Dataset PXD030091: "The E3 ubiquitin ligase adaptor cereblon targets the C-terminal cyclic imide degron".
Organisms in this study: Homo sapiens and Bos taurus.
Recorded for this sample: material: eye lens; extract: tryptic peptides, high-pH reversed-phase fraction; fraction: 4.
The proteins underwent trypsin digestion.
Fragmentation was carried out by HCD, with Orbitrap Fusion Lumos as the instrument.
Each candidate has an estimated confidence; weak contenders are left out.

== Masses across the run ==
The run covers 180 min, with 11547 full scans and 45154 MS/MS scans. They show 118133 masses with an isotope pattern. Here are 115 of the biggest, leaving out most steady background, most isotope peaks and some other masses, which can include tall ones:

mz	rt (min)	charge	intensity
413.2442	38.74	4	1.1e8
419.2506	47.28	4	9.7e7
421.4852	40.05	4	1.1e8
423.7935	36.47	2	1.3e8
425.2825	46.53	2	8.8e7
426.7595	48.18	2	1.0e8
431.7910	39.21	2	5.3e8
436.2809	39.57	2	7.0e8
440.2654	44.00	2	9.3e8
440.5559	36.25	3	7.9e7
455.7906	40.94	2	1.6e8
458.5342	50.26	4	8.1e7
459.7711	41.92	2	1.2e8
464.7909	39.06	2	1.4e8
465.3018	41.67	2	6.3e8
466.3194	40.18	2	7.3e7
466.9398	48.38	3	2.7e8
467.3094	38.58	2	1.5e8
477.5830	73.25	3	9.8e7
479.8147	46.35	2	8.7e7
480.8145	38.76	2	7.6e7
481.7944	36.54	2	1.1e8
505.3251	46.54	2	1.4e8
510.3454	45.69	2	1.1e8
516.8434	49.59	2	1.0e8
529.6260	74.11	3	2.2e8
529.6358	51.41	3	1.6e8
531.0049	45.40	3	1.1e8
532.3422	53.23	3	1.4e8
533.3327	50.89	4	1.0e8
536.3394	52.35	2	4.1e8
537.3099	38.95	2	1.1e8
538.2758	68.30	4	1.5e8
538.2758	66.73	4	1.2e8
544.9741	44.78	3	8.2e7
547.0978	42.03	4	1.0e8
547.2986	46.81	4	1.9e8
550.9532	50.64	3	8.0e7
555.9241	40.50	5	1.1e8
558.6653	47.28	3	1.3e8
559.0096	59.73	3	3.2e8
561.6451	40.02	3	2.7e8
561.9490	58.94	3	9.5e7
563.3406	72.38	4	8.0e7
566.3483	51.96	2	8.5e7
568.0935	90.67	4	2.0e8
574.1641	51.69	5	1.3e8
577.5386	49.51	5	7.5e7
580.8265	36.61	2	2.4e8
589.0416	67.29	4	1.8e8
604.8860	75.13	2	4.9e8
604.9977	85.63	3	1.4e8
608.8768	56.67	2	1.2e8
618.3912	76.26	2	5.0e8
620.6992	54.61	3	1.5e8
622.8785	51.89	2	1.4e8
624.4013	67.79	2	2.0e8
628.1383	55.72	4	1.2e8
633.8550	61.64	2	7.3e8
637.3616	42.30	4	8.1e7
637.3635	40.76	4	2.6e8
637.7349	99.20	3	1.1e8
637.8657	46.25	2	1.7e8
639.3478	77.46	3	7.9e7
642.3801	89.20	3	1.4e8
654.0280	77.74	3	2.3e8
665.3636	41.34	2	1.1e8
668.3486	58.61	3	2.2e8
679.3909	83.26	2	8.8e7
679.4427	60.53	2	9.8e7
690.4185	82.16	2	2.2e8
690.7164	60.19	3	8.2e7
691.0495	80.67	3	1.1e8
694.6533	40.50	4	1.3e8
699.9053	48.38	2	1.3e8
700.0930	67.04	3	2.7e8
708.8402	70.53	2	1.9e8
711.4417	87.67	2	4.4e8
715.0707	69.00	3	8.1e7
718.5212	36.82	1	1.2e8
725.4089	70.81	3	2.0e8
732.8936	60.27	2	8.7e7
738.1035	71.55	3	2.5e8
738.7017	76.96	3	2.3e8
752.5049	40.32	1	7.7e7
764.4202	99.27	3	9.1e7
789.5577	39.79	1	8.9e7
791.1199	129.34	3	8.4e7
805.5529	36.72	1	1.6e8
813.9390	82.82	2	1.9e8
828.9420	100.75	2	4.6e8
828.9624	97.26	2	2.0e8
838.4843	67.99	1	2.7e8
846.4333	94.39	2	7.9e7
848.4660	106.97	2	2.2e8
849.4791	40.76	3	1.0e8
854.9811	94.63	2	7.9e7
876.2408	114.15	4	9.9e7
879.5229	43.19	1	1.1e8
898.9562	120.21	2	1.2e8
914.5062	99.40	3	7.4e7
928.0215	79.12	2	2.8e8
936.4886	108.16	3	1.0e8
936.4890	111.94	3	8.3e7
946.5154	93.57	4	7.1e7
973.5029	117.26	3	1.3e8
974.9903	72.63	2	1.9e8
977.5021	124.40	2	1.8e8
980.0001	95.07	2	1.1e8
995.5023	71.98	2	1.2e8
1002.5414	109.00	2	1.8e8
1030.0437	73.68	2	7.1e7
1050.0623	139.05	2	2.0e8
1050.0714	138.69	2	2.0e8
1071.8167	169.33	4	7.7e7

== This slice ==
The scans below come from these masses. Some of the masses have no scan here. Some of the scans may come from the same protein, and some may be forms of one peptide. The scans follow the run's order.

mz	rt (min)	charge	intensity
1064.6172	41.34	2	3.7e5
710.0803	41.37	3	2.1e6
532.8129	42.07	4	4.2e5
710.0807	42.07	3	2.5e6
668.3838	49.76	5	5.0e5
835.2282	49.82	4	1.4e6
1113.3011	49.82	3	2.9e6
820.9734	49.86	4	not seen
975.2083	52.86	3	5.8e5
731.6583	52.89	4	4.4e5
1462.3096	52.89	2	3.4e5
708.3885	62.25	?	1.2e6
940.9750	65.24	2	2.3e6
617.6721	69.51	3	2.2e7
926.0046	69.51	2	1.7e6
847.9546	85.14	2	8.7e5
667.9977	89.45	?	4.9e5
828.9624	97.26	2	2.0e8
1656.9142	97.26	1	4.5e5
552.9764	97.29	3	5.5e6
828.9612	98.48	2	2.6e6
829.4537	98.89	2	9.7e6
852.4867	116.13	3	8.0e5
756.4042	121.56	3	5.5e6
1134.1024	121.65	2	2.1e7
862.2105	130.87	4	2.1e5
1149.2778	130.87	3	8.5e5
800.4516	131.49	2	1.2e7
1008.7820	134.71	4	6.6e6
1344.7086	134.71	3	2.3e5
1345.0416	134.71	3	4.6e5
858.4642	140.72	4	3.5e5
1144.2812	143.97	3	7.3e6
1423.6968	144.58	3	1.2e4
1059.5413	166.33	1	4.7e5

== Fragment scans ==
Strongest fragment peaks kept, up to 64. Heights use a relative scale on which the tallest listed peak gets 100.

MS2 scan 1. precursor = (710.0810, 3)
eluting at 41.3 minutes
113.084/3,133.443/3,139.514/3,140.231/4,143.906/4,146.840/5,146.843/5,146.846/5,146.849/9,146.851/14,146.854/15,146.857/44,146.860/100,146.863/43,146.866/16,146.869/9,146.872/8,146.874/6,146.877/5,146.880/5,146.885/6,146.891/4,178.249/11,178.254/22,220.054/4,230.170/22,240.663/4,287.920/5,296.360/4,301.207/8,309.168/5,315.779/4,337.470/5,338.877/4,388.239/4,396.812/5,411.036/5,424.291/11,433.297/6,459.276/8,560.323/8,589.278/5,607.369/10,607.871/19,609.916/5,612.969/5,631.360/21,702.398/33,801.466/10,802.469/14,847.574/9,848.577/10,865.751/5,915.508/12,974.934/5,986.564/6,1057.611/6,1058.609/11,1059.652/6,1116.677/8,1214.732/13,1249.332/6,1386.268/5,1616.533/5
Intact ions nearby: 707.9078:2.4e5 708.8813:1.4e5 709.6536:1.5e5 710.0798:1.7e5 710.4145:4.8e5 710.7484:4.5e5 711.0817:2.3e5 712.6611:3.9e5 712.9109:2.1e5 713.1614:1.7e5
Top hit: (tmt)-ASATAAVNPGPDGK(tmt)GK(tmt) 99%
Source protein: Beta-crystallin B1 (CRYBB1, P07318)
Fragment ions: {"whole tag": 230.170, "b1": 301.207, "b2": 388.239, "y4++": 424.291, "y2": 433.297, "b3": 459.276, "b4": 560.323, "y8++": 607.369, "b5": 631.360, "b6": 702.398, "b7": 801.466, "y4": 847.574, "b8": 915.508, "y6": 1059.652, "y7": 1116.677}

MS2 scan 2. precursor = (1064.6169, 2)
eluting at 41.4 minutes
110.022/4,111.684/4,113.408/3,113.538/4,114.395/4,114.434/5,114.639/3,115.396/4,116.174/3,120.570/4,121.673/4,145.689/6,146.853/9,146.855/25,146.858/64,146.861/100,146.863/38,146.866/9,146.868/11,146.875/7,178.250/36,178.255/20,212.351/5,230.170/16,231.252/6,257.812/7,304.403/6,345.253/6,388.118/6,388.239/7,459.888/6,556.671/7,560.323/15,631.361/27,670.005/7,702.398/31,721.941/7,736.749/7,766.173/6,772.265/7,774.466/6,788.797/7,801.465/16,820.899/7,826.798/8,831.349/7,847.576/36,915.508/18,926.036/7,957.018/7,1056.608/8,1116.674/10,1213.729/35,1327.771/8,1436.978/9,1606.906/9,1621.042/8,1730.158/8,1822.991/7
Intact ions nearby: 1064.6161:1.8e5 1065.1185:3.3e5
Same neutral mass as scan 1, in a different charge state and at about the same time. The peaks in common include scan 1's b2, b4, b5, b6, b7, b8, y4 and y7.
Top hit: (tmt)-ASATAAVNPGPDGK(tmt)GK(tmt) 99%
Source protein: Beta-crystallin B1 (CRYBB1, P07318)
Fragment ions: {"whole tag": 230.170, "b2": 388.239, "b4": 560.323, "b5": 631.361, "b6": 702.398, "b7": 801.465, "y4": 847.576, "b8": 915.508, "y7": 1116.674, "y8": 1213.729, "y9": 1327.771}

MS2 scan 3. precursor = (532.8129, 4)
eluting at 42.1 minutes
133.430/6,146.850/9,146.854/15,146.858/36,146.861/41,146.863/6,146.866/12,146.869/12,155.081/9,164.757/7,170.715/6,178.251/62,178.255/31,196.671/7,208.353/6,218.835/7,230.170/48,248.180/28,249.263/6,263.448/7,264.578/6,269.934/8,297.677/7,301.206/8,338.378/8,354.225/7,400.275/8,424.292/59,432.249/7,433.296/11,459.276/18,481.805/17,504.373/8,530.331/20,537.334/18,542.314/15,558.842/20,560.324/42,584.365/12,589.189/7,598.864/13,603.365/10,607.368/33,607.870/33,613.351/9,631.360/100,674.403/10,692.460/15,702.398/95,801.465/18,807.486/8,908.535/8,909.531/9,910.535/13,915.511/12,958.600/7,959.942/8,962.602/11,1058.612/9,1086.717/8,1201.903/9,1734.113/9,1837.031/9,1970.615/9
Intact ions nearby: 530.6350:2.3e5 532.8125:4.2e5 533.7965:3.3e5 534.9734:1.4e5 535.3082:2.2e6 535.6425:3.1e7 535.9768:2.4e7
Same neutral mass as scan 1, at another charge. Recurring here: that scan's b4, b5, b6, b7, b8, y2, y4++ and y8++.
Top hit: (tmt)-ASATAAVNPGPDGK(tmt)GK(tmt) 99%
Source protein: Beta-crystallin B1 (CRYBB1, P07318)
Fragment ions: {"int(PG)": 155.081, "whole tag": 230.170, "b1": 301.206, "y4++": 424.292, "y2": 433.296, "b3": 459.276, "y5++": 481.805, "y6++": 530.331, "b4-H2O": 542.314, "y7++": 558.842, "b4": 560.324, "a5": 603.365, "y8++": 607.368, "y8++ iso1": 607.870, "b5-H2O": 613.351, "b5": 631.360, "a6": 674.403, "b6": 702.398, "b7": 801.465, "b8": 915.511, "y5": 962.602}

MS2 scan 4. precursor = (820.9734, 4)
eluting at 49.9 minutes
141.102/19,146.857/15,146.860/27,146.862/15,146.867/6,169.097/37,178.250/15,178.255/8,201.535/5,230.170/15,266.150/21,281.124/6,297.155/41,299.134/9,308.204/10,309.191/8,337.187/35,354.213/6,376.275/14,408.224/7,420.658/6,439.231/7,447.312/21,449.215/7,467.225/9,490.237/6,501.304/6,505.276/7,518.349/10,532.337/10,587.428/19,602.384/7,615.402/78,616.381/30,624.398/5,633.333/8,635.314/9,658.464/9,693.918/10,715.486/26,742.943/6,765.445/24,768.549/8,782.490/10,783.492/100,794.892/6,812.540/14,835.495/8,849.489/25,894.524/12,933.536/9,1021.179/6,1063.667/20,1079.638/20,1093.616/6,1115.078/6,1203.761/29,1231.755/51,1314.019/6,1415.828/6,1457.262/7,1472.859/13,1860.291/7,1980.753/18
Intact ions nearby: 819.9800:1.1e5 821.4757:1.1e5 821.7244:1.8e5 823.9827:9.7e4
Top hit: (tmt)-K(tmt)AGPPPGPAPGSGPAPAPAPAPAQPAPAAK(tmt) 99%
Source protein: Beta-crystallin B1 (CRYBB1, P07318)
Fragment ions: {"int(PA-CO)": 141.102, "int(PA)": 169.097, "whole tag": 230.170, "int(PAP)": 266.150, "int(PAQ)": 297.155, "int(PGSG)": 299.134, "y4++": 308.204, "int(PAPA)": 337.187, "y1": 376.275, "int(PAPAA)": 408.224, "y2": 447.312, "int(PAPGSG)": 467.225, "int(PAPAPA)": 505.276, "y3": 518.349, "b7++": 532.337, "b1": 587.428, "y4": 615.402, "b9++": 616.381, "b2": 658.464, "b3": 715.486, "b13++": 765.445, "y6": 783.492, "b4": 812.540, "b15++": 849.489, "y7-NH3": 894.524, "b17++": 933.536, "b7": 1063.667, "y9": 1079.638, "a9": 1203.761, "b9": 1231.755, "y13": 1415.828, "b12": 1472.859}

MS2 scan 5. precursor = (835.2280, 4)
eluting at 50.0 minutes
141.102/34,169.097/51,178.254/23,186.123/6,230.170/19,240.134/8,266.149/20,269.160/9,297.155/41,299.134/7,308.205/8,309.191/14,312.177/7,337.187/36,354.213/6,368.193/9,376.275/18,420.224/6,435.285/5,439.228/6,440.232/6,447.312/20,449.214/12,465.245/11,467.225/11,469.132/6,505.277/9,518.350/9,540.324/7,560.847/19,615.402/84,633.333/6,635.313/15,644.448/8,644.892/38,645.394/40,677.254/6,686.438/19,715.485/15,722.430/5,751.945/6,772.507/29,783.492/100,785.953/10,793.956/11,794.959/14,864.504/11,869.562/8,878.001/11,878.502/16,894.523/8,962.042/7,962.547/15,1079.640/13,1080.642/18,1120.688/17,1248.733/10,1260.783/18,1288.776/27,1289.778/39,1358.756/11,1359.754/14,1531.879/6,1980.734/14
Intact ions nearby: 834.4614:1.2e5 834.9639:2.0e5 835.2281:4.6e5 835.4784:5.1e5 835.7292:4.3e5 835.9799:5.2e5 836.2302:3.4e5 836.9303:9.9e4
Compared with scan 4, the neutral mass is about 57.02 Da heavier. Recurring here: that scan's y1, y2, y3, y4, y4++, y6 and y9. Shifted by that mass: that scan's b1 to 644.448 (b2 here), b2 to 715.485 (b3 here), b3 to 772.507 (b4 here), b4 to 869.562 (b5 here), b7 to 1120.688 (b8 here).
Top hit: (tmt)-GK(tmt)AGPPPGPAPGSGPAPAPAPAPAQPAPAAK(tmt) 99%
Source protein: Beta-crystallin B1 (CRYBB1, P07318)
Fragment ions: {"int(PA-CO)": 141.102, "int(PA)": 169.097, "whole tag": 230.170, "int(APA)": 240.134, "int(PAP)": 266.149, "int(PAQ)": 297.155, "int(PGSG)": 299.134, "y4++": 308.205, "int(PAPA)": 337.187, "int(APAQ)": 368.193, "y1": 376.275, "int(PPGPA)": 420.224, "b5++": 435.285, "y2": 447.312, "int(PAPAQ)": 465.245, "int(PAPGSG)": 467.225, "int(PAPAPA)": 505.277, "y3": 518.350, "y9++": 540.324, "b8++": 560.847, "y4": 615.402, "b2": 644.448, "b10++": 644.892, "b10++ iso1": 645.394, "y5": 686.438, "b3": 715.485, "b4": 772.507, "y6": 783.492, "b14++": 793.956, "b5": 869.562, "b16++": 878.001, "b16++ iso1": 878.502, "y7-NH3": 894.523, "b18++": 962.042, "b18++ iso1": 962.547, "y9": 1079.640, "b8": 1120.688, "a10": 1260.783, "b10": 1288.776, "b10 iso1": 1289.778}

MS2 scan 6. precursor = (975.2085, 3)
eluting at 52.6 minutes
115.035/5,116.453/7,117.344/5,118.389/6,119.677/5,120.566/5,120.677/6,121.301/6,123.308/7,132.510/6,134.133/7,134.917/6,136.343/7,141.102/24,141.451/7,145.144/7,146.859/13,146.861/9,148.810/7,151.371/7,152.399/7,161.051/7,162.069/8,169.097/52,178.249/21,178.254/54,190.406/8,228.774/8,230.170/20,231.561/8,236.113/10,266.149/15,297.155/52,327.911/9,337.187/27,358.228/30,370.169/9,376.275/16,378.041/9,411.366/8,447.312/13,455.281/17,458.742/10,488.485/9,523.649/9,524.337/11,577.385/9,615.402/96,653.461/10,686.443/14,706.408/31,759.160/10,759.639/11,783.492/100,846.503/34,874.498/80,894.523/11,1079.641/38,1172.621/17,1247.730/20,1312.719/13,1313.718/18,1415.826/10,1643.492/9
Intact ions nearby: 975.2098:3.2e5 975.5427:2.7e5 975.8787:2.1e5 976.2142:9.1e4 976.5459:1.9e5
Against scan 4, the neutral mass is about 357.26 Da lighter. Recurring here: that scan's y1, y2, y4, y6, y9 and y13. Shifted by that mass: that scan's b3 to 358.228 (b2 here), b4 to 455.281 (b3 here), b7 to 706.408 (b6 here), b9 to 874.498 (b8 here).
Top hit: (tmt)-AGPPPGPAPGSGPAPAPAPAPAQPAPAAK(tmt) 90%
Source protein: Beta-crystallin B1 (CRYBB1, P07318)
Fragment ions: {"int(PA-CO)": 141.102, "int(PA)": 169.097, "whole tag": 230.170, "int(PAP)": 266.149, "int(PAQ)": 297.155, "int(PAPA)": 337.187, "b2": 358.228, "y1": 376.275, "y2": 447.312, "b3": 455.281, "y4": 615.402, "y5": 686.443, "b6": 706.408, "y6": 783.492, "a8": 846.503, "b8": 874.498, "y7-NH3": 894.523, "y9": 1079.641, "b12": 1172.621, "y11": 1247.730, "y13": 1415.826}

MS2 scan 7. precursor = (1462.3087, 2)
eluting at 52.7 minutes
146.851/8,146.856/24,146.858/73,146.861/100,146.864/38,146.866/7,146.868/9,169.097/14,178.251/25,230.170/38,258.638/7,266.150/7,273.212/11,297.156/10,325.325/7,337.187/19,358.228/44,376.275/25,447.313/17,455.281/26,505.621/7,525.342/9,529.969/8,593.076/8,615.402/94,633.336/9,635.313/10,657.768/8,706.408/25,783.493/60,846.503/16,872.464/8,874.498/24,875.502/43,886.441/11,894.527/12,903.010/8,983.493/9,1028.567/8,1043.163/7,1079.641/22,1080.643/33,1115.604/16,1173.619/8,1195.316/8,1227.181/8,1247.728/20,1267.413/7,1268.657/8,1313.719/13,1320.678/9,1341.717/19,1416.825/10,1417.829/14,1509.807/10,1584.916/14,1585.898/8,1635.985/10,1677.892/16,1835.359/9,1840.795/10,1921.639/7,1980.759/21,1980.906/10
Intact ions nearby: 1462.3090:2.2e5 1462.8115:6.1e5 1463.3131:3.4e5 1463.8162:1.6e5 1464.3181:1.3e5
The same neutral mass as scan 6, at another charge and at about the same time. Recurring here: scan 6's b6, b8, y1, y2, y4, y6, y9 and y11.
Top hit: (tmt)-AGPPPGPAPGSGPAPAPAPAPAQPAPAAK(tmt) 90%
Source protein: Beta-crystallin B1 (CRYBB1, P07318)
Fragment ions: {"whole tag": 230.170, "int(PAP)": 266.150, "a1": 273.212, "int(PAQ)": 297.156, "int(PAPA)": 337.187, "b2": 358.228, "y1": 376.275, "y2": 447.313, "b3": 455.281, "y4": 615.402, "b6": 706.408, "y6": 783.493, "a8": 846.503, "b8": 874.498, "y7-NH3": 894.527, "b10": 1028.567, "y9": 1079.641, "b11": 1115.604, "y11": 1247.728}

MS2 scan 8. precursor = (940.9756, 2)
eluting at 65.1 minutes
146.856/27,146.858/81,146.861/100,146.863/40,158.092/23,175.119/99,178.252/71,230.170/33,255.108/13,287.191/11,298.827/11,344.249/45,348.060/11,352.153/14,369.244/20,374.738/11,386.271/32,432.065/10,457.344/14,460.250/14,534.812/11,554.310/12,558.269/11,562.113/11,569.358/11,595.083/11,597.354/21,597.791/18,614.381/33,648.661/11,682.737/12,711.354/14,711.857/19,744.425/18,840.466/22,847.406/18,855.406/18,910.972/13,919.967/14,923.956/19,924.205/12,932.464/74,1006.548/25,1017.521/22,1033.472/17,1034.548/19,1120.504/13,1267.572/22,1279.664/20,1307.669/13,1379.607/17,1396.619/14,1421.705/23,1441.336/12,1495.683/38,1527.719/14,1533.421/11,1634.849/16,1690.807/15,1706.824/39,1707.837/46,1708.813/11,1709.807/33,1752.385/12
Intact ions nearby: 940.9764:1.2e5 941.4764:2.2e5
Top hit: (tmt)-RVEFSGEC(cam)LNLGDR 99%
Source protein: Beta-crystallin B1 (CRYBB1, P07318)
Fragment ions: {"y1-NH3": 158.092, "y1": 175.119, "whole tag": 230.170, "b1": 386.271, "a2": 457.344, "y4": 460.250, "b3-NH3": 597.354, "b8++": 597.791, "b3": 614.381, "b10++": 711.354, "b10++ iso1": 711.857, "b4-NH3": 744.425, "y7": 847.406, "precursor-NH3++": 932.464, "a7": 1006.548, "b7-NH3": 1017.521, "y9": 1033.472, "b7": 1034.548, "y10": 1120.504, "y11": 1267.572, "a9": 1279.664, "b9": 1307.669, "y12": 1396.619, "b10": 1421.705, "y13": 1495.683, "b13": 1706.824, "b13 iso1": 1707.837, "b13 iso2": 1708.813}

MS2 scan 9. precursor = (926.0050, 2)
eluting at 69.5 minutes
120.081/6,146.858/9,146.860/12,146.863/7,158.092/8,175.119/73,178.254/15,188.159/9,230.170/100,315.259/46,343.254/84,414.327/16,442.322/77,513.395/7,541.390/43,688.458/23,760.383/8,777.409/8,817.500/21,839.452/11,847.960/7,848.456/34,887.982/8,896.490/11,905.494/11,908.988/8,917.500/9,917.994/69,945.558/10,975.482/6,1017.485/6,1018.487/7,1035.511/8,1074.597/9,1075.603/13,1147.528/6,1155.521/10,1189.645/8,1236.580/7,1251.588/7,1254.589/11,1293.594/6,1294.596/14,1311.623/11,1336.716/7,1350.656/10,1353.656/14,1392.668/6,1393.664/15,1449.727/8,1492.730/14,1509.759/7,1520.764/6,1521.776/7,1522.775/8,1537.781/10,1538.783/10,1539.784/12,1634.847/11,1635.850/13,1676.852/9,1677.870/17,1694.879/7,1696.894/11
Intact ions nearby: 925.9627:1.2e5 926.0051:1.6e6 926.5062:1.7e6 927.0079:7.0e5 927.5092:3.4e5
Top hit: (tmt)-LVVFEQENFQGRR 99%
Source protein: Beta-crystallin B1 (CRYBB1, P07318)
Fragment ions: {"immonium F": 120.081, "y1-NH3": 158.092, "y1": 175.119, "whole tag": 230.170, "a1": 315.259, "b1": 343.254, "a2": 414.327, "b2": 442.322, "a3": 513.395, "b3": 541.390, "b4": 688.458, "y6-NH3": 760.383, "y6": 777.409, "b5": 817.500, "precursor-NH3++": 917.500, "b6": 945.558, "y8-NH3": 1017.485, "y8-NH3 iso1": 1018.487, "b7": 1074.597, "y10-NH3": 1293.594, "y11-NH3": 1392.668}

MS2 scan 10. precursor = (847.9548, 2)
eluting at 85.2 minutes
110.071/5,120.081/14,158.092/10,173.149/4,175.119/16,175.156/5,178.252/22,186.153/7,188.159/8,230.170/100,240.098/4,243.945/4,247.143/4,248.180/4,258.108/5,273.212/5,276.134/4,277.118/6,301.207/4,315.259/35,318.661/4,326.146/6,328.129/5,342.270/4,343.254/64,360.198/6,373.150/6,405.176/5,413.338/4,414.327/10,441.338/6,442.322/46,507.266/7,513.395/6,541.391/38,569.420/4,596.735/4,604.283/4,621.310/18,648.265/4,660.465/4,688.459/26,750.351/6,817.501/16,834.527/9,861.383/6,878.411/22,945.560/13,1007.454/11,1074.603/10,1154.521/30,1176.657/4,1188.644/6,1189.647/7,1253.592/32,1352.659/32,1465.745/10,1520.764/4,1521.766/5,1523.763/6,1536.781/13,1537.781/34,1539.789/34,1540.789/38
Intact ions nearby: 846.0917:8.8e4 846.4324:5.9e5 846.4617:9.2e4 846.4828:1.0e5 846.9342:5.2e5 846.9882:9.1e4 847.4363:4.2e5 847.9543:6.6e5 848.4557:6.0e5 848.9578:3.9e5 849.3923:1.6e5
Against scan 9, the neutral mass is about 156.10 Da lighter. Recurring here: scan 9's b1, b2, b3, b4, b5, b6, b7 and y1. Shifted by that mass: that scan's y6 to 621.310 (y5 here).
Top hit: (tmt)-LVVFEQENFQGR 99%
Source protein: Beta-crystallin B1 (CRYBB1, P07318)
Fragment ions: {"immonium F": 120.081, "y1-NH3": 158.092, "y1": 175.119, "whole tag": 230.170, "int(EQ-H2O)": 240.098, "int(VF)": 247.143, "int(EQ)": 258.108, "int(FQ)": 276.134, "int(FE)": 277.118, "a1": 315.259, "b1": 343.254, "y3": 360.198, "int(FEQ)": 405.176, "a2": 414.327, "b2": 442.322, "y4": 507.266, "a3": 513.395, "b3": 541.391, "y5-NH3": 604.283, "y5": 621.310, "a4": 660.465, "b4": 688.459, "y6": 750.351, "b5": 817.501, "y7-NH3": 861.383, "y7": 878.411, "b6": 945.560, "y8": 1007.454, "b7": 1074.603, "y9": 1154.521, "b8": 1188.644, "b8 iso1": 1189.647, "y10": 1253.592, "y11": 1352.659}

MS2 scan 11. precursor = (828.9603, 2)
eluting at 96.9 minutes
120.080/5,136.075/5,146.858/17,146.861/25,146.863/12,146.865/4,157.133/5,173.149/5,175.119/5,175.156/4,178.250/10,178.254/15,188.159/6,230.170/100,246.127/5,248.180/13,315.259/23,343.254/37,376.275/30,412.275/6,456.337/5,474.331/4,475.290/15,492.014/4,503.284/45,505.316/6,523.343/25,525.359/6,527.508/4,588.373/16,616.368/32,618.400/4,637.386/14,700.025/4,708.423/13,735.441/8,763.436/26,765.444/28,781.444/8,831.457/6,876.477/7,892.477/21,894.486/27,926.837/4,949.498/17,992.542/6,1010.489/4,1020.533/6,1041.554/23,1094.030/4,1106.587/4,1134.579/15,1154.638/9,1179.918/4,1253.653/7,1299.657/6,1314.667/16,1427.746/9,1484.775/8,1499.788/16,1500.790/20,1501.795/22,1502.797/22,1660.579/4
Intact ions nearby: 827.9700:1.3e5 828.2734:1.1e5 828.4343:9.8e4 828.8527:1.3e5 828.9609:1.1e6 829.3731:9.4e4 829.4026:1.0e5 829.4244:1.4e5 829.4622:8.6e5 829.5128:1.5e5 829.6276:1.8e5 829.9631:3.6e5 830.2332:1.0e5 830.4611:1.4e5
Top hit: (tmt)-LC(cam)LFEGANFK(tmt) 99%
Source protein: Beta-crystallin B1 (CRYBB1, P07318)
Fragment ions: {"immonium F": 120.080, "whole tag": 230.170, "a1": 315.259, "b1": 343.254, "y1": 376.275, "a2": 475.290, "b2": 503.284, "y2": 523.343, "a3": 588.373, "b3": 616.368, "y3": 637.386, "y4": 708.423, "a4": 735.441, "b4": 763.436, "y5": 765.444, "y6-H2O": 876.477, "b5": 892.477, "y6": 894.486, "b6": 949.498, "a7": 992.542, "b7": 1020.533, "y7": 1041.554, "a8": 1106.587, "b8": 1134.579, "y8": 1154.638, "y9": 1314.667}

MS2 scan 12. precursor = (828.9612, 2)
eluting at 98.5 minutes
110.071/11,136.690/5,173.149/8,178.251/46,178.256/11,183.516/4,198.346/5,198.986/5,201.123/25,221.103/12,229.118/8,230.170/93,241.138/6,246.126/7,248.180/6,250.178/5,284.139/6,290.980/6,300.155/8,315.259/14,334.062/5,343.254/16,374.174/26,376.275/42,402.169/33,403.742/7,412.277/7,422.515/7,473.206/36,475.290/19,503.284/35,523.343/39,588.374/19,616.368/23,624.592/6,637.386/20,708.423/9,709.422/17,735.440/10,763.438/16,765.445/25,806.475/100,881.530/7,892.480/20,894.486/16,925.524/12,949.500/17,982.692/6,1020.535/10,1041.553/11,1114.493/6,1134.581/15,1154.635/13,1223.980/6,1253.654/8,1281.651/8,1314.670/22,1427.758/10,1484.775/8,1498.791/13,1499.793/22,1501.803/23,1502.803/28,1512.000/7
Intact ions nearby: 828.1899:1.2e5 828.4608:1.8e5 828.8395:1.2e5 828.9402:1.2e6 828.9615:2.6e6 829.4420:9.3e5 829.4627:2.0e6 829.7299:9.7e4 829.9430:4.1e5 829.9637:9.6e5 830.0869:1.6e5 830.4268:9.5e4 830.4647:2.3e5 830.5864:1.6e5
The same precursor as scan 11, but 2 min later. The peaks in common include scan 11's y2, y3, y4, y5, y6, y7, y8 and y9.
Top hit: (tmt)-LC(cam)LFEGANFK(tmt) 99%
Source protein: Beta-crystallin B1 (CRYBB1, P07318)
Fragment ions: {"whole tag": 230.170, "a1": 315.259, "b1": 343.254, "y1": 376.275, "a2": 475.290, "b2": 503.284, "y2": 523.343, "a3": 588.374, "b3": 616.368, "y3": 637.386, "y4": 708.423, "a4": 735.440, "b4": 763.438, "y5": 765.445, "b5": 892.480, "y6": 894.486, "b6": 949.500, "b7": 1020.535, "y7": 1041.553, "b8": 1134.581, "y8": 1154.635, "a9": 1253.654, "b9": 1281.651, "y9": 1314.670}

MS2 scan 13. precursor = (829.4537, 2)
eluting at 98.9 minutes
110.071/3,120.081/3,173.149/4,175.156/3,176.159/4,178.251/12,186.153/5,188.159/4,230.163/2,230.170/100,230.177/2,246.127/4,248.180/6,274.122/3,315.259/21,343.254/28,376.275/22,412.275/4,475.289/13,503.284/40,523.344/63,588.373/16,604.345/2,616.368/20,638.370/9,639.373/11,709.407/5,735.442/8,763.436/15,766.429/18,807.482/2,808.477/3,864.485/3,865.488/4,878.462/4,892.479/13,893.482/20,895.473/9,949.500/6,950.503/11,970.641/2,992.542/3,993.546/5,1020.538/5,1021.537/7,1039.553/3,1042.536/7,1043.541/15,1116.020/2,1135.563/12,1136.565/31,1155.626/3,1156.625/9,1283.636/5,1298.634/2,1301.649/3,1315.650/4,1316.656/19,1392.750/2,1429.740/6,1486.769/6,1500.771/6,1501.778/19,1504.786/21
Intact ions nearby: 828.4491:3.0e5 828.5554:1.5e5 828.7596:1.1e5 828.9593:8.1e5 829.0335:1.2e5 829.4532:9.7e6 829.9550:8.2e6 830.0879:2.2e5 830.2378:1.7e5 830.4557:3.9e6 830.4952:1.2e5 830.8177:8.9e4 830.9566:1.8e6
Against scan 12, this peptide measures about 0.99 Da heavier. Shared peaks include that scan's b2, b3, b4, b5, b6, b7, y1 and y2. Moved by the same mass: scan 12's b8 to 1135.563, y3 to 638.370, y4 to 709.407, y5 to 766.429, y6 to 895.473.
Top hit: (tmt)-LC(cam)LFEGAN(deam)FK(tmt) 99%
Source protein: Beta-crystallin B1 (CRYBB1, P07318)
Fragment ions: {"immonium F": 120.081, "whole tag": 230.170, "int(C(cam)L-CO)": 246.127, "int(C(cam)L)": 274.122, "a1": 315.259, "b1": 343.254, "y1": 376.275, "a2": 475.289, "b2": 503.284, "y2": 523.344, "a3": 588.373, "b3": 616.368, "y3": 638.370, "y4": 709.407, "a4": 735.442, "b4": 763.436, "y5": 766.429, "a5": 864.485, "b5": 892.479, "y6": 895.473, "b6": 949.500, "a7": 992.542, "b7": 1020.538, "y7": 1042.536, "b8": 1135.563, "y8": 1155.626, "y9-NH3": 1298.634, "y9": 1315.650}

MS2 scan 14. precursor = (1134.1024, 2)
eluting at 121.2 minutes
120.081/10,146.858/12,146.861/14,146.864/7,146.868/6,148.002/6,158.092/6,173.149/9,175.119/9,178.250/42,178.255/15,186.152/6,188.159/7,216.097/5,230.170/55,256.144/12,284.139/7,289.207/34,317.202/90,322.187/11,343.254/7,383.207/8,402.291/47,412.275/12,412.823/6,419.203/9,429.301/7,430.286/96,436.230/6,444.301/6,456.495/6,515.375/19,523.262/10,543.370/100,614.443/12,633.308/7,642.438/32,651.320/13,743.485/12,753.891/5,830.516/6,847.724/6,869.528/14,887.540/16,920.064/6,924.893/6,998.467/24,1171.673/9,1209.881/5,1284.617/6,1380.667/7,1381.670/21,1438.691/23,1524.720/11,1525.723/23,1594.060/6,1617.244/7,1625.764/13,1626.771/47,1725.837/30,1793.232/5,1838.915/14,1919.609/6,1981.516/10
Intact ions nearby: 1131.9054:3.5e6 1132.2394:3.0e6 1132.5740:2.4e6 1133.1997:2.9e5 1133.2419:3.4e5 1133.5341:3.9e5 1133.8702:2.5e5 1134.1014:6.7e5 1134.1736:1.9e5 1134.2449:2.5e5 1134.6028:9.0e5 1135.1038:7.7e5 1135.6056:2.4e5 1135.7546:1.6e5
Top hit: (tmt)-SIIVTSGPWVAFEQSNFR 99%
Source protein: Beta-crystallin B1 (CRYBB1, P07318)
Fragment ions: {"immonium F": 120.081, "y1-NH3": 158.092, "y1": 175.119, "int(QS)": 216.097, "whole tag": 230.170, "int(PW-CO)": 256.144, "int(PW)": 284.139, "a1": 289.207, "b1": 317.202, "y2": 322.187, "int(PWV)": 383.207, "a2": 402.291, "b2-H2O": 412.275, "y3-NH3": 419.203, "b2": 430.286, "y3": 436.230, "a3": 515.375, "y4": 523.262, "b3": 543.370, "a4": 614.443, "y5-H2O": 633.308, "b4": 642.438, "y5": 651.320, "b5": 743.485, "b6": 830.516, "b7-H2O": 869.528, "b7": 887.540, "y8": 998.467, "y11": 1380.667, "y13": 1524.720, "y14": 1625.764}

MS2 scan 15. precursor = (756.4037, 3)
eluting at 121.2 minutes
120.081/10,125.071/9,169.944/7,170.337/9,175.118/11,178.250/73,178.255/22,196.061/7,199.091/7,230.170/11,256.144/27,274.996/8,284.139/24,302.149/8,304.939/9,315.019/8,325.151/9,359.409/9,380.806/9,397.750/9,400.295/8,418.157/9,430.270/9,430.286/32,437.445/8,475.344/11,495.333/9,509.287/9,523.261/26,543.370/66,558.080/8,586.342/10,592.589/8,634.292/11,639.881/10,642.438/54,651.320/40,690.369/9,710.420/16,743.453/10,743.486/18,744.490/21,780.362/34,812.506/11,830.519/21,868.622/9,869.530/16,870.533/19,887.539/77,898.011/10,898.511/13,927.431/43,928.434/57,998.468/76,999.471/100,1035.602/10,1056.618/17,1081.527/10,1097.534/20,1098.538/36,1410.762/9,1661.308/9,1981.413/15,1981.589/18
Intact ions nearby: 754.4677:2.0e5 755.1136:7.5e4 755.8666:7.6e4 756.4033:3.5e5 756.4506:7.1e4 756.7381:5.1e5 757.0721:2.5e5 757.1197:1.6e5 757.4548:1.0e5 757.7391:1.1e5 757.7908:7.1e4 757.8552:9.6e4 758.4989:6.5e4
The same neutral mass as scan 14, in a different charge state and at about the same time. Shared peaks include scan 14's b4, b5, b6, b7, y1, y4, y5 and y8.
Top hit: (tmt)-SIIVTSGPWVAFEQSNFR 99%
Source protein: Beta-crystallin B1 (CRYBB1, P07318)
Fragment ions: {"immonium F": 120.081, "y1": 175.118, "whole tag": 230.170, "int(PW-CO)": 256.144, "int(PW)": 284.139, "b2": 430.286, "y4": 523.261, "b3": 543.370, "y5-NH3": 634.292, "b4": 642.438, "y5": 651.320, "b5": 743.486, "y6": 780.362, "b6-H2O": 812.506, "b6": 830.519, "b7-H2O": 869.530, "b7": 887.539, "y7": 927.431, "y8": 998.468, "y9": 1097.534}

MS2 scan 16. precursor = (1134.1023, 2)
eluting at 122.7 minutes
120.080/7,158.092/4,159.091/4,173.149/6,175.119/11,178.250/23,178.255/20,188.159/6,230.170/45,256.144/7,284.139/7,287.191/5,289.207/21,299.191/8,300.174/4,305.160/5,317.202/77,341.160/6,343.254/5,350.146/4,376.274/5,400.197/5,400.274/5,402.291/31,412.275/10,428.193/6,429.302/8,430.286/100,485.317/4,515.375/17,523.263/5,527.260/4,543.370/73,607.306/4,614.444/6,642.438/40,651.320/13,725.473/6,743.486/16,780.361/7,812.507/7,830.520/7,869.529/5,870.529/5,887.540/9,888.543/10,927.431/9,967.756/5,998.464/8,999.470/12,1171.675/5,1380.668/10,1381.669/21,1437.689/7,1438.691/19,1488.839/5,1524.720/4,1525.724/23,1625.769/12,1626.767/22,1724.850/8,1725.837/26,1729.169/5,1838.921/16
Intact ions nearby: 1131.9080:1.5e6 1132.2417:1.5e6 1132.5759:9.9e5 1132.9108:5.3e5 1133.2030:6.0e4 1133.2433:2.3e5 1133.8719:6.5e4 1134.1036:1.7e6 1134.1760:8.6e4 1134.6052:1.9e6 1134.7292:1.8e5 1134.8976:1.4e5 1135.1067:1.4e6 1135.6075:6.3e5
Same precursor as scan 14, but 2 min later. Recurring here: that scan's b7, y1, y4, y5, y8, y11, y13 and y14.
Top hit: (tmt)-SIIVTSGPWVAFEQSNFR 99%
Source protein: Beta-crystallin B1 (CRYBB1, P07318)
Fragment ions: {"immonium F": 120.080, "y1-NH3": 158.092, "immonium W": 159.091, "y1": 175.119, "whole tag": 230.170, "int(PW-CO)": 256.144, "int(PW)": 284.139, "a1": 289.207, "y2-NH3": 305.160, "b1": 317.202, "int(GPW)": 341.160, "a2": 402.291, "b2-H2O": 412.275, "int(SGPW)": 428.193, "b2": 430.286, "a3": 515.375, "y4": 523.263, "b3": 543.370, "a4": 614.444, "b4": 642.438, "y5": 651.320, "b5-H2O": 725.473, "b5": 743.486, "y6": 780.361, "b6-H2O": 812.507, "b6": 830.520, "b7-H2O": 869.529, "b7-H2O iso1": 870.529, "b7": 887.540, "b7 iso1": 888.543, "y7": 927.431, "y8": 998.464, "y11": 1380.668, "y12": 1437.689, "y13": 1524.720, "y14": 1625.769, "y14 iso1": 1626.767, "y15": 1724.850}

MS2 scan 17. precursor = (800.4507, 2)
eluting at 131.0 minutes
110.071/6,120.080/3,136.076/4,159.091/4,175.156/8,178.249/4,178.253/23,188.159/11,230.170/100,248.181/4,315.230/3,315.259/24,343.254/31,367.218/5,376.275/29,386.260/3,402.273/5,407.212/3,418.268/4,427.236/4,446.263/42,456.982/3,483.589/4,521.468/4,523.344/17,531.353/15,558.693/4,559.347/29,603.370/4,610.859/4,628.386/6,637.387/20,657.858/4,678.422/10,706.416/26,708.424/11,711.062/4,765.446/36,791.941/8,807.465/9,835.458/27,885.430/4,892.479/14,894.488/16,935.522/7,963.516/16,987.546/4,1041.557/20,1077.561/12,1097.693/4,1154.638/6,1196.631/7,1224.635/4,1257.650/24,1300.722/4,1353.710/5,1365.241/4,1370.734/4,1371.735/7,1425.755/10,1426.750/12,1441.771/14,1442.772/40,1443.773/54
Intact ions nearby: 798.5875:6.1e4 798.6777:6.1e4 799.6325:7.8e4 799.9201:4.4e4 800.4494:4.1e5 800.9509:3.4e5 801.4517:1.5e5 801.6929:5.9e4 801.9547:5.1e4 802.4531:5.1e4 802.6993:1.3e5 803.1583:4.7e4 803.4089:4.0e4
Relative to scan 11, the neutral mass is about 57.02 Da lighter. Recurring here: that scan's y1, y2, y3, y4, y5, y6, y7 and y8. Moved by the same mass: that scan's b2 to 446.263, b3 to 559.347, b4 to 706.416, b5 to 835.458, b6 to 892.479.
Top hit: (tmt)-LCLFEGANFK(tmt) 99%
Source protein: Beta-crystallin B1 (CRYBB1, P07318)
Fragment ions: {"immonium F": 120.080, "whole tag": 230.170, "a1": 315.259, "b1": 343.254, "y1": 376.275, "a2": 418.268, "b2": 446.263, "y2": 523.344, "a3": 531.353, "b3": 559.347, "y3": 637.387, "a4": 678.422, "b4": 706.416, "y4": 708.424, "y5": 765.446, "precursor-NH3++": 791.941, "a5": 807.465, "b5": 835.458, "b6": 892.479, "y6": 894.488, "a7": 935.522, "b7": 963.516, "y7": 1041.557, "b8": 1077.561, "y8": 1154.638, "a9": 1196.631, "b9": 1224.635, "y9": 1257.650}

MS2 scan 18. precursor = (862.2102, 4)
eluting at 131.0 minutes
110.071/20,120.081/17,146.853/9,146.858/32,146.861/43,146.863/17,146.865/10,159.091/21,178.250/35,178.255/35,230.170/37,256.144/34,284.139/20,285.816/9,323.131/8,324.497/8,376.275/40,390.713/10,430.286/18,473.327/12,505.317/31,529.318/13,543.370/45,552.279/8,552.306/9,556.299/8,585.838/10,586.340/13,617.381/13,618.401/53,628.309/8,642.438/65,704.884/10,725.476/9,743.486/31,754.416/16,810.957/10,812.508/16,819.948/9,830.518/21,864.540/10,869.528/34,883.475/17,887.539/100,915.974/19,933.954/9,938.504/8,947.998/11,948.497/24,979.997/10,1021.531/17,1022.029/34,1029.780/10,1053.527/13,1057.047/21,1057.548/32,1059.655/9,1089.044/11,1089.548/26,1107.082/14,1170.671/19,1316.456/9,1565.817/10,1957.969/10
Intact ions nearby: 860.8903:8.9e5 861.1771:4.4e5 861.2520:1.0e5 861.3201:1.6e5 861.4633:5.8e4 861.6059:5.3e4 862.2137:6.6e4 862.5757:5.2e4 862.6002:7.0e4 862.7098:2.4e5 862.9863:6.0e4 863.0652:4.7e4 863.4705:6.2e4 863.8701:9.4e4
Against scan 14, this peptide measures about 1178.62 Da heavier. The peaks in common include scan 14's b2, b3, b4, b5, b6 and b7.
Top hit: (tmt)-SIIVTSGPWVAFEQSNFRGEM(ox)FVLEK(tmt) 99%
Source protein: Beta-crystallin B1 (CRYBB1, P07318)
Fragment ions: {"immonium F": 120.081, "immonium W": 159.091, "whole tag": 230.170, "int(PW-CO)": 256.144, "int(PW)": 284.139, "y1": 376.275, "b2": 430.286, "y2": 505.317, "b3": 543.370, "y3": 618.401, "b4": 642.438, "b5-H2O": 725.476, "b5": 743.486, "b6-H2O": 812.508, "b6": 830.518, "y5": 864.540, "b7-H2O": 869.528, "b7": 887.539, "y14-CH4SO++": 947.998, "y14-CH4SO++ iso1": 948.497, "y14++": 979.997, "y15-CH4SO++": 1021.531, "y15-CH4SO++ iso1": 1022.029, "y15++": 1053.527, "y16-CH4SO++": 1057.047, "y16-CH4SO++ iso1": 1057.548, "y16++": 1089.044, "y16++ iso1": 1089.548, "b9": 1170.671}

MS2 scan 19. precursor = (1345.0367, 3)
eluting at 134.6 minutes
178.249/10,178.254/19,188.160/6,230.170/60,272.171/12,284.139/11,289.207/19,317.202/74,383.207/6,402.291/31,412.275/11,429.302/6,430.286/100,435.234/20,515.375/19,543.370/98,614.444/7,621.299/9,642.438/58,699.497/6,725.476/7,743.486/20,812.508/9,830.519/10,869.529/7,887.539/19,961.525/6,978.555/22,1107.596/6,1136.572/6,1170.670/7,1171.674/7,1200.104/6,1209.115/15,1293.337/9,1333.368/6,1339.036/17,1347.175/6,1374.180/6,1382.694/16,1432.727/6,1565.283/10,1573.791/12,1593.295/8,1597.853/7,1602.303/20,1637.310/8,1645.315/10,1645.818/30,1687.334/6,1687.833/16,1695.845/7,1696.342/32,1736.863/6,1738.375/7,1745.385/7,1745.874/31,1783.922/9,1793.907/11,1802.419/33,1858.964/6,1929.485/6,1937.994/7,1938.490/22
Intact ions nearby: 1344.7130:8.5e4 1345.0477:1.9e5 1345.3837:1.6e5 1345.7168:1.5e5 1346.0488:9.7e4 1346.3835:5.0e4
Top hit: (tmt)-SIIVTSGPWVAFEQ(deam)SNFRGEMFVLEK(tmt)GEYPR 35% or (tmt)-SIIVTSGPWVAFEQSN(deam)FRGEMFVLEK(tmt)GEYPR 35% or (tmt)-SIIVTSGPWVAFEQSNFR(cit)GEMFVLEK(tmt)GEYPR 20%
Too few site-determining ions to place the modification firmly.
Source protein: Beta-crystallin B1 (CRYBB1, P07318)
Fragment ions for the leading candidate: {"whole tag": 230.170, "y2": 272.171, "int(PW)": 284.139, "a1": 289.207, "b1": 317.202, "int(PWV)": 383.207, "a2": 402.291, "b2-H2O": 412.275, "b2": 430.286, "y3": 435.234, "a3": 515.375, "b3": 543.370, "a4": 614.444, "y5": 621.299, "b4": 642.438, "b5-H2O": 725.476, "b5": 743.486, "b6-H2O": 812.508, "b6": 830.519, "b7-H2O": 869.529, "b7": 887.539, "y6-NH3": 961.525, "y6": 978.555, "y7": 1107.596, "b9": 1170.670, "b9 iso1": 1171.674, "y18-H2O++": 1200.104, "y18++": 1209.115, "precursor-H2O+++": 1339.036, "y20++": 1347.175, "y21-NH3++": 1374.180, "y21++": 1382.694, "y24-NH3++": 1565.283, "y24++": 1573.791, "y25-H2O++": 1593.295, "y11": 1597.853, "y25++": 1602.303, "y26-NH3++": 1637.310, "y26++": 1645.818, "y27-H2O++": 1687.334, "y27-NH3++": 1687.833, "y27++": 1696.342, "y28-H2O++": 1736.863, "y13": 1783.922, "y29-NH3++": 1793.907, "y29++": 1802.419, "y30++": 1858.964}

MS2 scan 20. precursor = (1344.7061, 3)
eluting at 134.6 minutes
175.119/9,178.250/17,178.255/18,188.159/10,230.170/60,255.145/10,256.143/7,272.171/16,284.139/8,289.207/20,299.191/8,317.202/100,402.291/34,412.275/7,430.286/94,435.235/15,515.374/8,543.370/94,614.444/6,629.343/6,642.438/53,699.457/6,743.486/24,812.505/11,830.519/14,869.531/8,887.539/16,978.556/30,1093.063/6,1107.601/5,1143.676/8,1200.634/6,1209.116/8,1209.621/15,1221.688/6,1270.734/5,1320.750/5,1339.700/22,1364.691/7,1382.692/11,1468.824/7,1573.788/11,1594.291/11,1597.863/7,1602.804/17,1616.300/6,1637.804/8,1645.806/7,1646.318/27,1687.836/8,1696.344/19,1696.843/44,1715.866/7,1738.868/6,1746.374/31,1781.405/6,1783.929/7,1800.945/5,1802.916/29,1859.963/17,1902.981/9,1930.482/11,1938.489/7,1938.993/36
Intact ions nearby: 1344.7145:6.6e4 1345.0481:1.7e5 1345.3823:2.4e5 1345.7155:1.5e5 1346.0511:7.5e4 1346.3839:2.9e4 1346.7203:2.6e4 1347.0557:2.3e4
Against scan 14, this peptide measures about 1764.91 Da heavier. Shared peaks include scan 14's b1, b2, b3, b4, b5, b6, b7 and y1.
Top hit: (tmt)-SIIVTSGPWVAFEQSNFRGEMFVLEK(tmt)GEYPR 90%
Source protein: Beta-crystallin B1 (CRYBB1, P07318)
Fragment ions: {"y1": 175.119, "whole tag": 230.170, "y2-NH3": 255.145, "int(PW-CO)": 256.143, "y2": 272.171, "int(PW)": 284.139, "a1": 289.207, "b1": 317.202, "a2": 402.291, "b2-H2O": 412.275, "b2": 430.286, "y3": 435.235, "a3": 515.374, "b3": 543.370, "a4": 614.444, "b4": 642.438, "int(VLEK(tmt))": 699.457, "b5": 743.486, "b6-H2O": 812.505, "b6": 830.519, "b7-H2O": 869.531, "b7": 887.539, "y6": 978.556, "y7": 1107.601, "b20-H2O++": 1209.116, "b20-NH3++": 1209.621, "y11": 1597.863, "y13": 1783.929}

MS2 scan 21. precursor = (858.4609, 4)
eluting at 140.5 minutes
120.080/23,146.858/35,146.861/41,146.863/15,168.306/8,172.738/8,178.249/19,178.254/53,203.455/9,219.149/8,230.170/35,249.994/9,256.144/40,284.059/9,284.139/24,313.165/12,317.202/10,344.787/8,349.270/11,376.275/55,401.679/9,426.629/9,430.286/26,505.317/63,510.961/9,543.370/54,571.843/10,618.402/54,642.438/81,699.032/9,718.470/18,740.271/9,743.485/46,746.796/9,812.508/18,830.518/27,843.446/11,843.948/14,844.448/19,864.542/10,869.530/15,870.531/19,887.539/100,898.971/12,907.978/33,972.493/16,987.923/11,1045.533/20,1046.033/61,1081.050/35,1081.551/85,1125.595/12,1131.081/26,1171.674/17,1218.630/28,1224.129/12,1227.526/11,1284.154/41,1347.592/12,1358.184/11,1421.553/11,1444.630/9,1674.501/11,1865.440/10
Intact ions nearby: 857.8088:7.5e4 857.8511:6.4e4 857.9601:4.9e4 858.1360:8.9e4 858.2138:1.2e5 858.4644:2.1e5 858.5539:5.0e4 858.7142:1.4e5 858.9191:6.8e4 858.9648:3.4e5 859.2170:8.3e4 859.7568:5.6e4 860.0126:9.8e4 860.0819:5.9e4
Against scan 18, this peptide measures about 15.00 Da lighter. The peaks in common include that scan's b4, b5, b6, b7, y1, y2, y3 and y5. Moved by the same mass, divided by the ion's charge: scan 18's y14++ to 972.493, y15++ to 1046.033, y16++ to 1081.551.
Top hit: (tmt)-SIIVTSGPWVAFEQSN(deam)FRGEMFVLEK(tmt) 50% or (tmt)-SIIVTSGPWVAFEQ(deam)SNFRGEMFVLEK(tmt) 35%
Too few site-determining ions to place the modification firmly.
Source protein: Beta-crystallin B1 (CRYBB1, P07318)
Fragment ions for the leading candidate: {"immonium F": 120.080, "whole tag": 230.170, "int(PW-CO)": 256.144, "int(PW)": 284.139, "b1": 317.202, "y1": 376.275, "b2": 430.286, "y2": 505.317, "b3": 543.370, "y3": 618.402, "b4": 642.438, "b5": 743.485, "b6-H2O": 812.508, "b6": 830.518, "y12++": 843.948, "y12++ iso1": 844.448, "y5": 864.542, "b7-H2O": 869.530, "b7": 887.539, "y13-H2O++": 898.971, "y13++": 907.978, "y14++": 972.493, "y15++": 1046.033, "y16++": 1081.551, "b18++": 1125.595, "y17++": 1131.081, "b20++": 1218.630, "y18++": 1224.129, "b21++": 1284.154}

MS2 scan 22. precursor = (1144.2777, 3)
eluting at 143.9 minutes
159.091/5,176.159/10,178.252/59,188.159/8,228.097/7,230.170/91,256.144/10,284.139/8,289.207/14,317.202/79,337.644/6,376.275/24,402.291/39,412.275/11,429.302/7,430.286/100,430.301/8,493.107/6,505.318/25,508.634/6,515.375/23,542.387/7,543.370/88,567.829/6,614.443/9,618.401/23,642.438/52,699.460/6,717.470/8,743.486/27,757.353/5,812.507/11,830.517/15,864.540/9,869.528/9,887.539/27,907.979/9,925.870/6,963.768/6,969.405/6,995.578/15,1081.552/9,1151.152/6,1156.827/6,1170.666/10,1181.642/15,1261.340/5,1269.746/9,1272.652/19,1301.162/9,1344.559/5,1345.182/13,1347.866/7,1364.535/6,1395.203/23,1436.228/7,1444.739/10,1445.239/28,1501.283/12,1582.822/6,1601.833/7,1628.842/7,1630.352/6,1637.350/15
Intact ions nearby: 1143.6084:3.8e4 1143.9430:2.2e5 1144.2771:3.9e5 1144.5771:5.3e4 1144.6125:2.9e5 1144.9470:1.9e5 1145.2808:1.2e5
Against scan 18, this peptide measures about 15.00 Da lighter. Recurring here: that scan's b5, b6, b7, b9, y1, y2, y3 and y5. Moved by the same mass, divided by the ion's charge: scan 18's y16++ to 1081.552.
Top hit: (tmt)-SIIVTSGPWVAFEQSN(deam)FRGEMFVLEK(tmt) 50% or (tmt)-SIIVTSGPWVAFEQ(deam)SNFRGEMFVLEK(tmt) 35% or something unlisted 15%
Too few site-determining ions to place the modification firmly.
Source protein: Beta-crystallin B1 (CRYBB1, P07318)
Fragment ions for the leading candidate: {"immonium W": 159.091, "whole tag": 230.170, "int(PW-CO)": 256.144, "int(PW)": 284.139, "a1": 289.207, "b1": 317.202, "y1": 376.275, "a2": 402.291, "b2-H2O": 412.275, "b2": 430.286, "y2": 505.318, "a3": 515.375, "b3": 543.370, "a4": 614.443, "y3": 618.401, "b4": 642.438, "y4-H2O": 699.460, "y4": 717.470, "b5": 743.486, "b6-H2O": 812.507, "b6": 830.517, "y5": 864.540, "b7-H2O": 869.528, "b7": 887.539, "y6": 995.578, "y16++": 1081.552, "b9": 1170.666, "y8": 1181.642, "b10": 1269.746, "y19++": 1272.652, "y20++": 1301.162, "y22++": 1395.203, "y23++": 1444.739, "y23++ iso1": 1445.239, "y11-NH3": 1582.822}

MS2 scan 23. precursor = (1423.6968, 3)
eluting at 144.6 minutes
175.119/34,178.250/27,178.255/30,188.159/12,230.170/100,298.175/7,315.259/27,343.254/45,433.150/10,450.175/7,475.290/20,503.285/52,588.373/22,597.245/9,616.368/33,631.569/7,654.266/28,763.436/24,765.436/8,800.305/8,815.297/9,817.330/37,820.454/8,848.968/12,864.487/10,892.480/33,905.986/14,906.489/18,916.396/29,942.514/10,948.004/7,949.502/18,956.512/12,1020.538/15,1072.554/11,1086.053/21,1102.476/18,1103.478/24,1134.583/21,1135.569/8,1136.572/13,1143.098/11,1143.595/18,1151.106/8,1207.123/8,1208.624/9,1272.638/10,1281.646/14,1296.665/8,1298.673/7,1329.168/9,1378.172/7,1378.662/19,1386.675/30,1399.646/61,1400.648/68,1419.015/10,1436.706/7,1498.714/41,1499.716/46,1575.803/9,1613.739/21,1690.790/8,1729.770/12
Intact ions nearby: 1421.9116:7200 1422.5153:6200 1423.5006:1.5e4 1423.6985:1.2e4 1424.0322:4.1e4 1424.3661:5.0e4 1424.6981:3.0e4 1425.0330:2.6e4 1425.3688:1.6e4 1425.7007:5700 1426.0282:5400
Against scan 12, this peptide measures about 2612.16 Da heavier. Shared peaks include scan 12's b2, b3, b4, b5, b6, b7, b8 and b9.
Top hit: (tmt)-LC(cam)LFEGANFK(tmt)GNTMEIQEDDVPSLWVYGFC(cam)DR 90%
Source protein: Beta-crystallin B1 (CRYBB1, P07318)
Fragment ions: {"y1": 175.119, "whole tag": 230.170, "int(PSL)": 298.175, "a1": 315.259, "b1": 343.254, "y3-NH3": 433.150, "y3": 450.175, "a2": 475.290, "b2": 503.285, "a3": 588.373, "y4": 597.245, "b3": 616.368, "y5": 654.266, "b4": 763.436, "y6-NH3": 800.305, "y6": 817.330, "a5": 864.487, "b5": 892.480, "y7": 916.396, "b6": 949.502, "b7": 1020.538, "b15++": 1086.053, "y8": 1102.476, "y8 iso1": 1103.478, "b8": 1134.583, "b8 iso1": 1135.569, "b9": 1281.646, "y11": 1399.646, "y11 iso1": 1400.648, "y12": 1498.714, "y12 iso1": 1499.716, "y13": 1613.739}

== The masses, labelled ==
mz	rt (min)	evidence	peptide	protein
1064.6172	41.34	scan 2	(tmt)-ASATAAVNPGPDGK(tmt)GK(tmt)	CRYBB1
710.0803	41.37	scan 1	(tmt)-ASATAAVNPGPDGK(tmt)GK(tmt)	CRYBB1
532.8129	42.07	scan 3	(tmt)-ASATAAVNPGPDGK(tmt)GK(tmt)	CRYBB1
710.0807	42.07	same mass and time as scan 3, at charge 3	(tmt)-ASATAAVNPGPDGK(tmt)GK(tmt)	CRYBB1
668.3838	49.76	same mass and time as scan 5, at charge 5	(tmt)-GK(tmt)AGPPPGPAPGSGPAPAPAPAPAQPAPAAK(tmt)	CRYBB1
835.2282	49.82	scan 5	(tmt)-GK(tmt)AGPPPGPAPGSGPAPAPAPAPAQPAPAAK(tmt)	CRYBB1
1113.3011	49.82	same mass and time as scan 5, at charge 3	(tmt)-GK(tmt)AGPPPGPAPGSGPAPAPAPAPAQPAPAAK(tmt)	CRYBB1
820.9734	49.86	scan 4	(tmt)-K(tmt)AGPPPGPAPGSGPAPAPAPAPAQPAPAAK(tmt)	CRYBB1
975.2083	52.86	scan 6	(tmt)-AGPPPGPAPGSGPAPAPAPAPAQPAPAAK(tmt)	CRYBB1
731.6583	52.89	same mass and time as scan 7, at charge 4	(tmt)-AGPPPGPAPGSGPAPAPAPAPAQPAPAAK(tmt)	CRYBB1
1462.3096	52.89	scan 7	(tmt)-AGPPPGPAPGSGPAPAPAPAPAQPAPAAK(tmt)	CRYBB1
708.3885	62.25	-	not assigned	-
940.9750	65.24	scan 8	(tmt)-RVEFSGEC(cam)LNLGDR	CRYBB1
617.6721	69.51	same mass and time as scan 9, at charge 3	(tmt)-LVVFEQENFQGRR	CRYBB1
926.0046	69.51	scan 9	(tmt)-LVVFEQENFQGRR	CRYBB1
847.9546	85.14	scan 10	(tmt)-LVVFEQENFQGR	CRYBB1
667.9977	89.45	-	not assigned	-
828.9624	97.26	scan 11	(tmt)-LC(cam)LFEGANFK(tmt)	CRYBB1
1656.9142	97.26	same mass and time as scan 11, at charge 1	(tmt)-LC(cam)LFEGANFK(tmt)	CRYBB1
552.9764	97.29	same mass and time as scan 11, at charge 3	(tmt)-LC(cam)LFEGANFK(tmt)	CRYBB1
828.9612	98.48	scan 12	(tmt)-LC(cam)LFEGANFK(tmt)	CRYBB1
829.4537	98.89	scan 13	(tmt)-LC(cam)LFEGAN(deam)FK(tmt)	CRYBB1
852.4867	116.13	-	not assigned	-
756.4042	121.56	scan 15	(tmt)-SIIVTSGPWVAFEQSNFR	CRYBB1
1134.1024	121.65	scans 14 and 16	(tmt)-SIIVTSGPWVAFEQSNFR	CRYBB1
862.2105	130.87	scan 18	(tmt)-SIIVTSGPWVAFEQSNFRGEM(ox)FVLEK(tmt)	CRYBB1
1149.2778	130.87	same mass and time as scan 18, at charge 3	(tmt)-SIIVTSGPWVAFEQSNFRGEM(ox)FVLEK(tmt)	CRYBB1
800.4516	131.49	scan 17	(tmt)-LCLFEGANFK(tmt)	CRYBB1
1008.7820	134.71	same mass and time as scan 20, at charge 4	(tmt)-SIIVTSGPWVAFEQSNFRGEMFVLEK(tmt)GEYPR	CRYBB1
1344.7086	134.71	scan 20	(tmt)-SIIVTSGPWVAFEQSNFRGEMFVLEK(tmt)GEYPR	CRYBB1
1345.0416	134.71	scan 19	(tmt)-SIIVTSGPWVAFEQ(deam)SNFRGEMFVLEK(tmt)GEYPR (site uncertain)	CRYBB1
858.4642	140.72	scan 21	(tmt)-SIIVTSGPWVAFEQSN(deam)FRGEMFVLEK(tmt) (site uncertain)	CRYBB1
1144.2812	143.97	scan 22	(tmt)-SIIVTSGPWVAFEQSN(deam)FRGEMFVLEK(tmt) (site uncertain)	CRYBB1
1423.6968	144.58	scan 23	(tmt)-LC(cam)LFEGANFK(tmt)GNTMEIQEDDVPSLWVYGFC(cam)DR	CRYBB1
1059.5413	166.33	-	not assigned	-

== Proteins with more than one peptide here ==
- Scans 1, 2, 3, 4, 5, 6, 7, 8, 9, 10, 11, 12, 13, 14, 15, 16, 17, 18, 19, 20, 21, 22 and 23: 12 peptides of Beta-crystallin B1 (CRYBB1, P07318). These scans cover residues 8-52, 62-87, 94-124 and 152-183 of its 253 residues.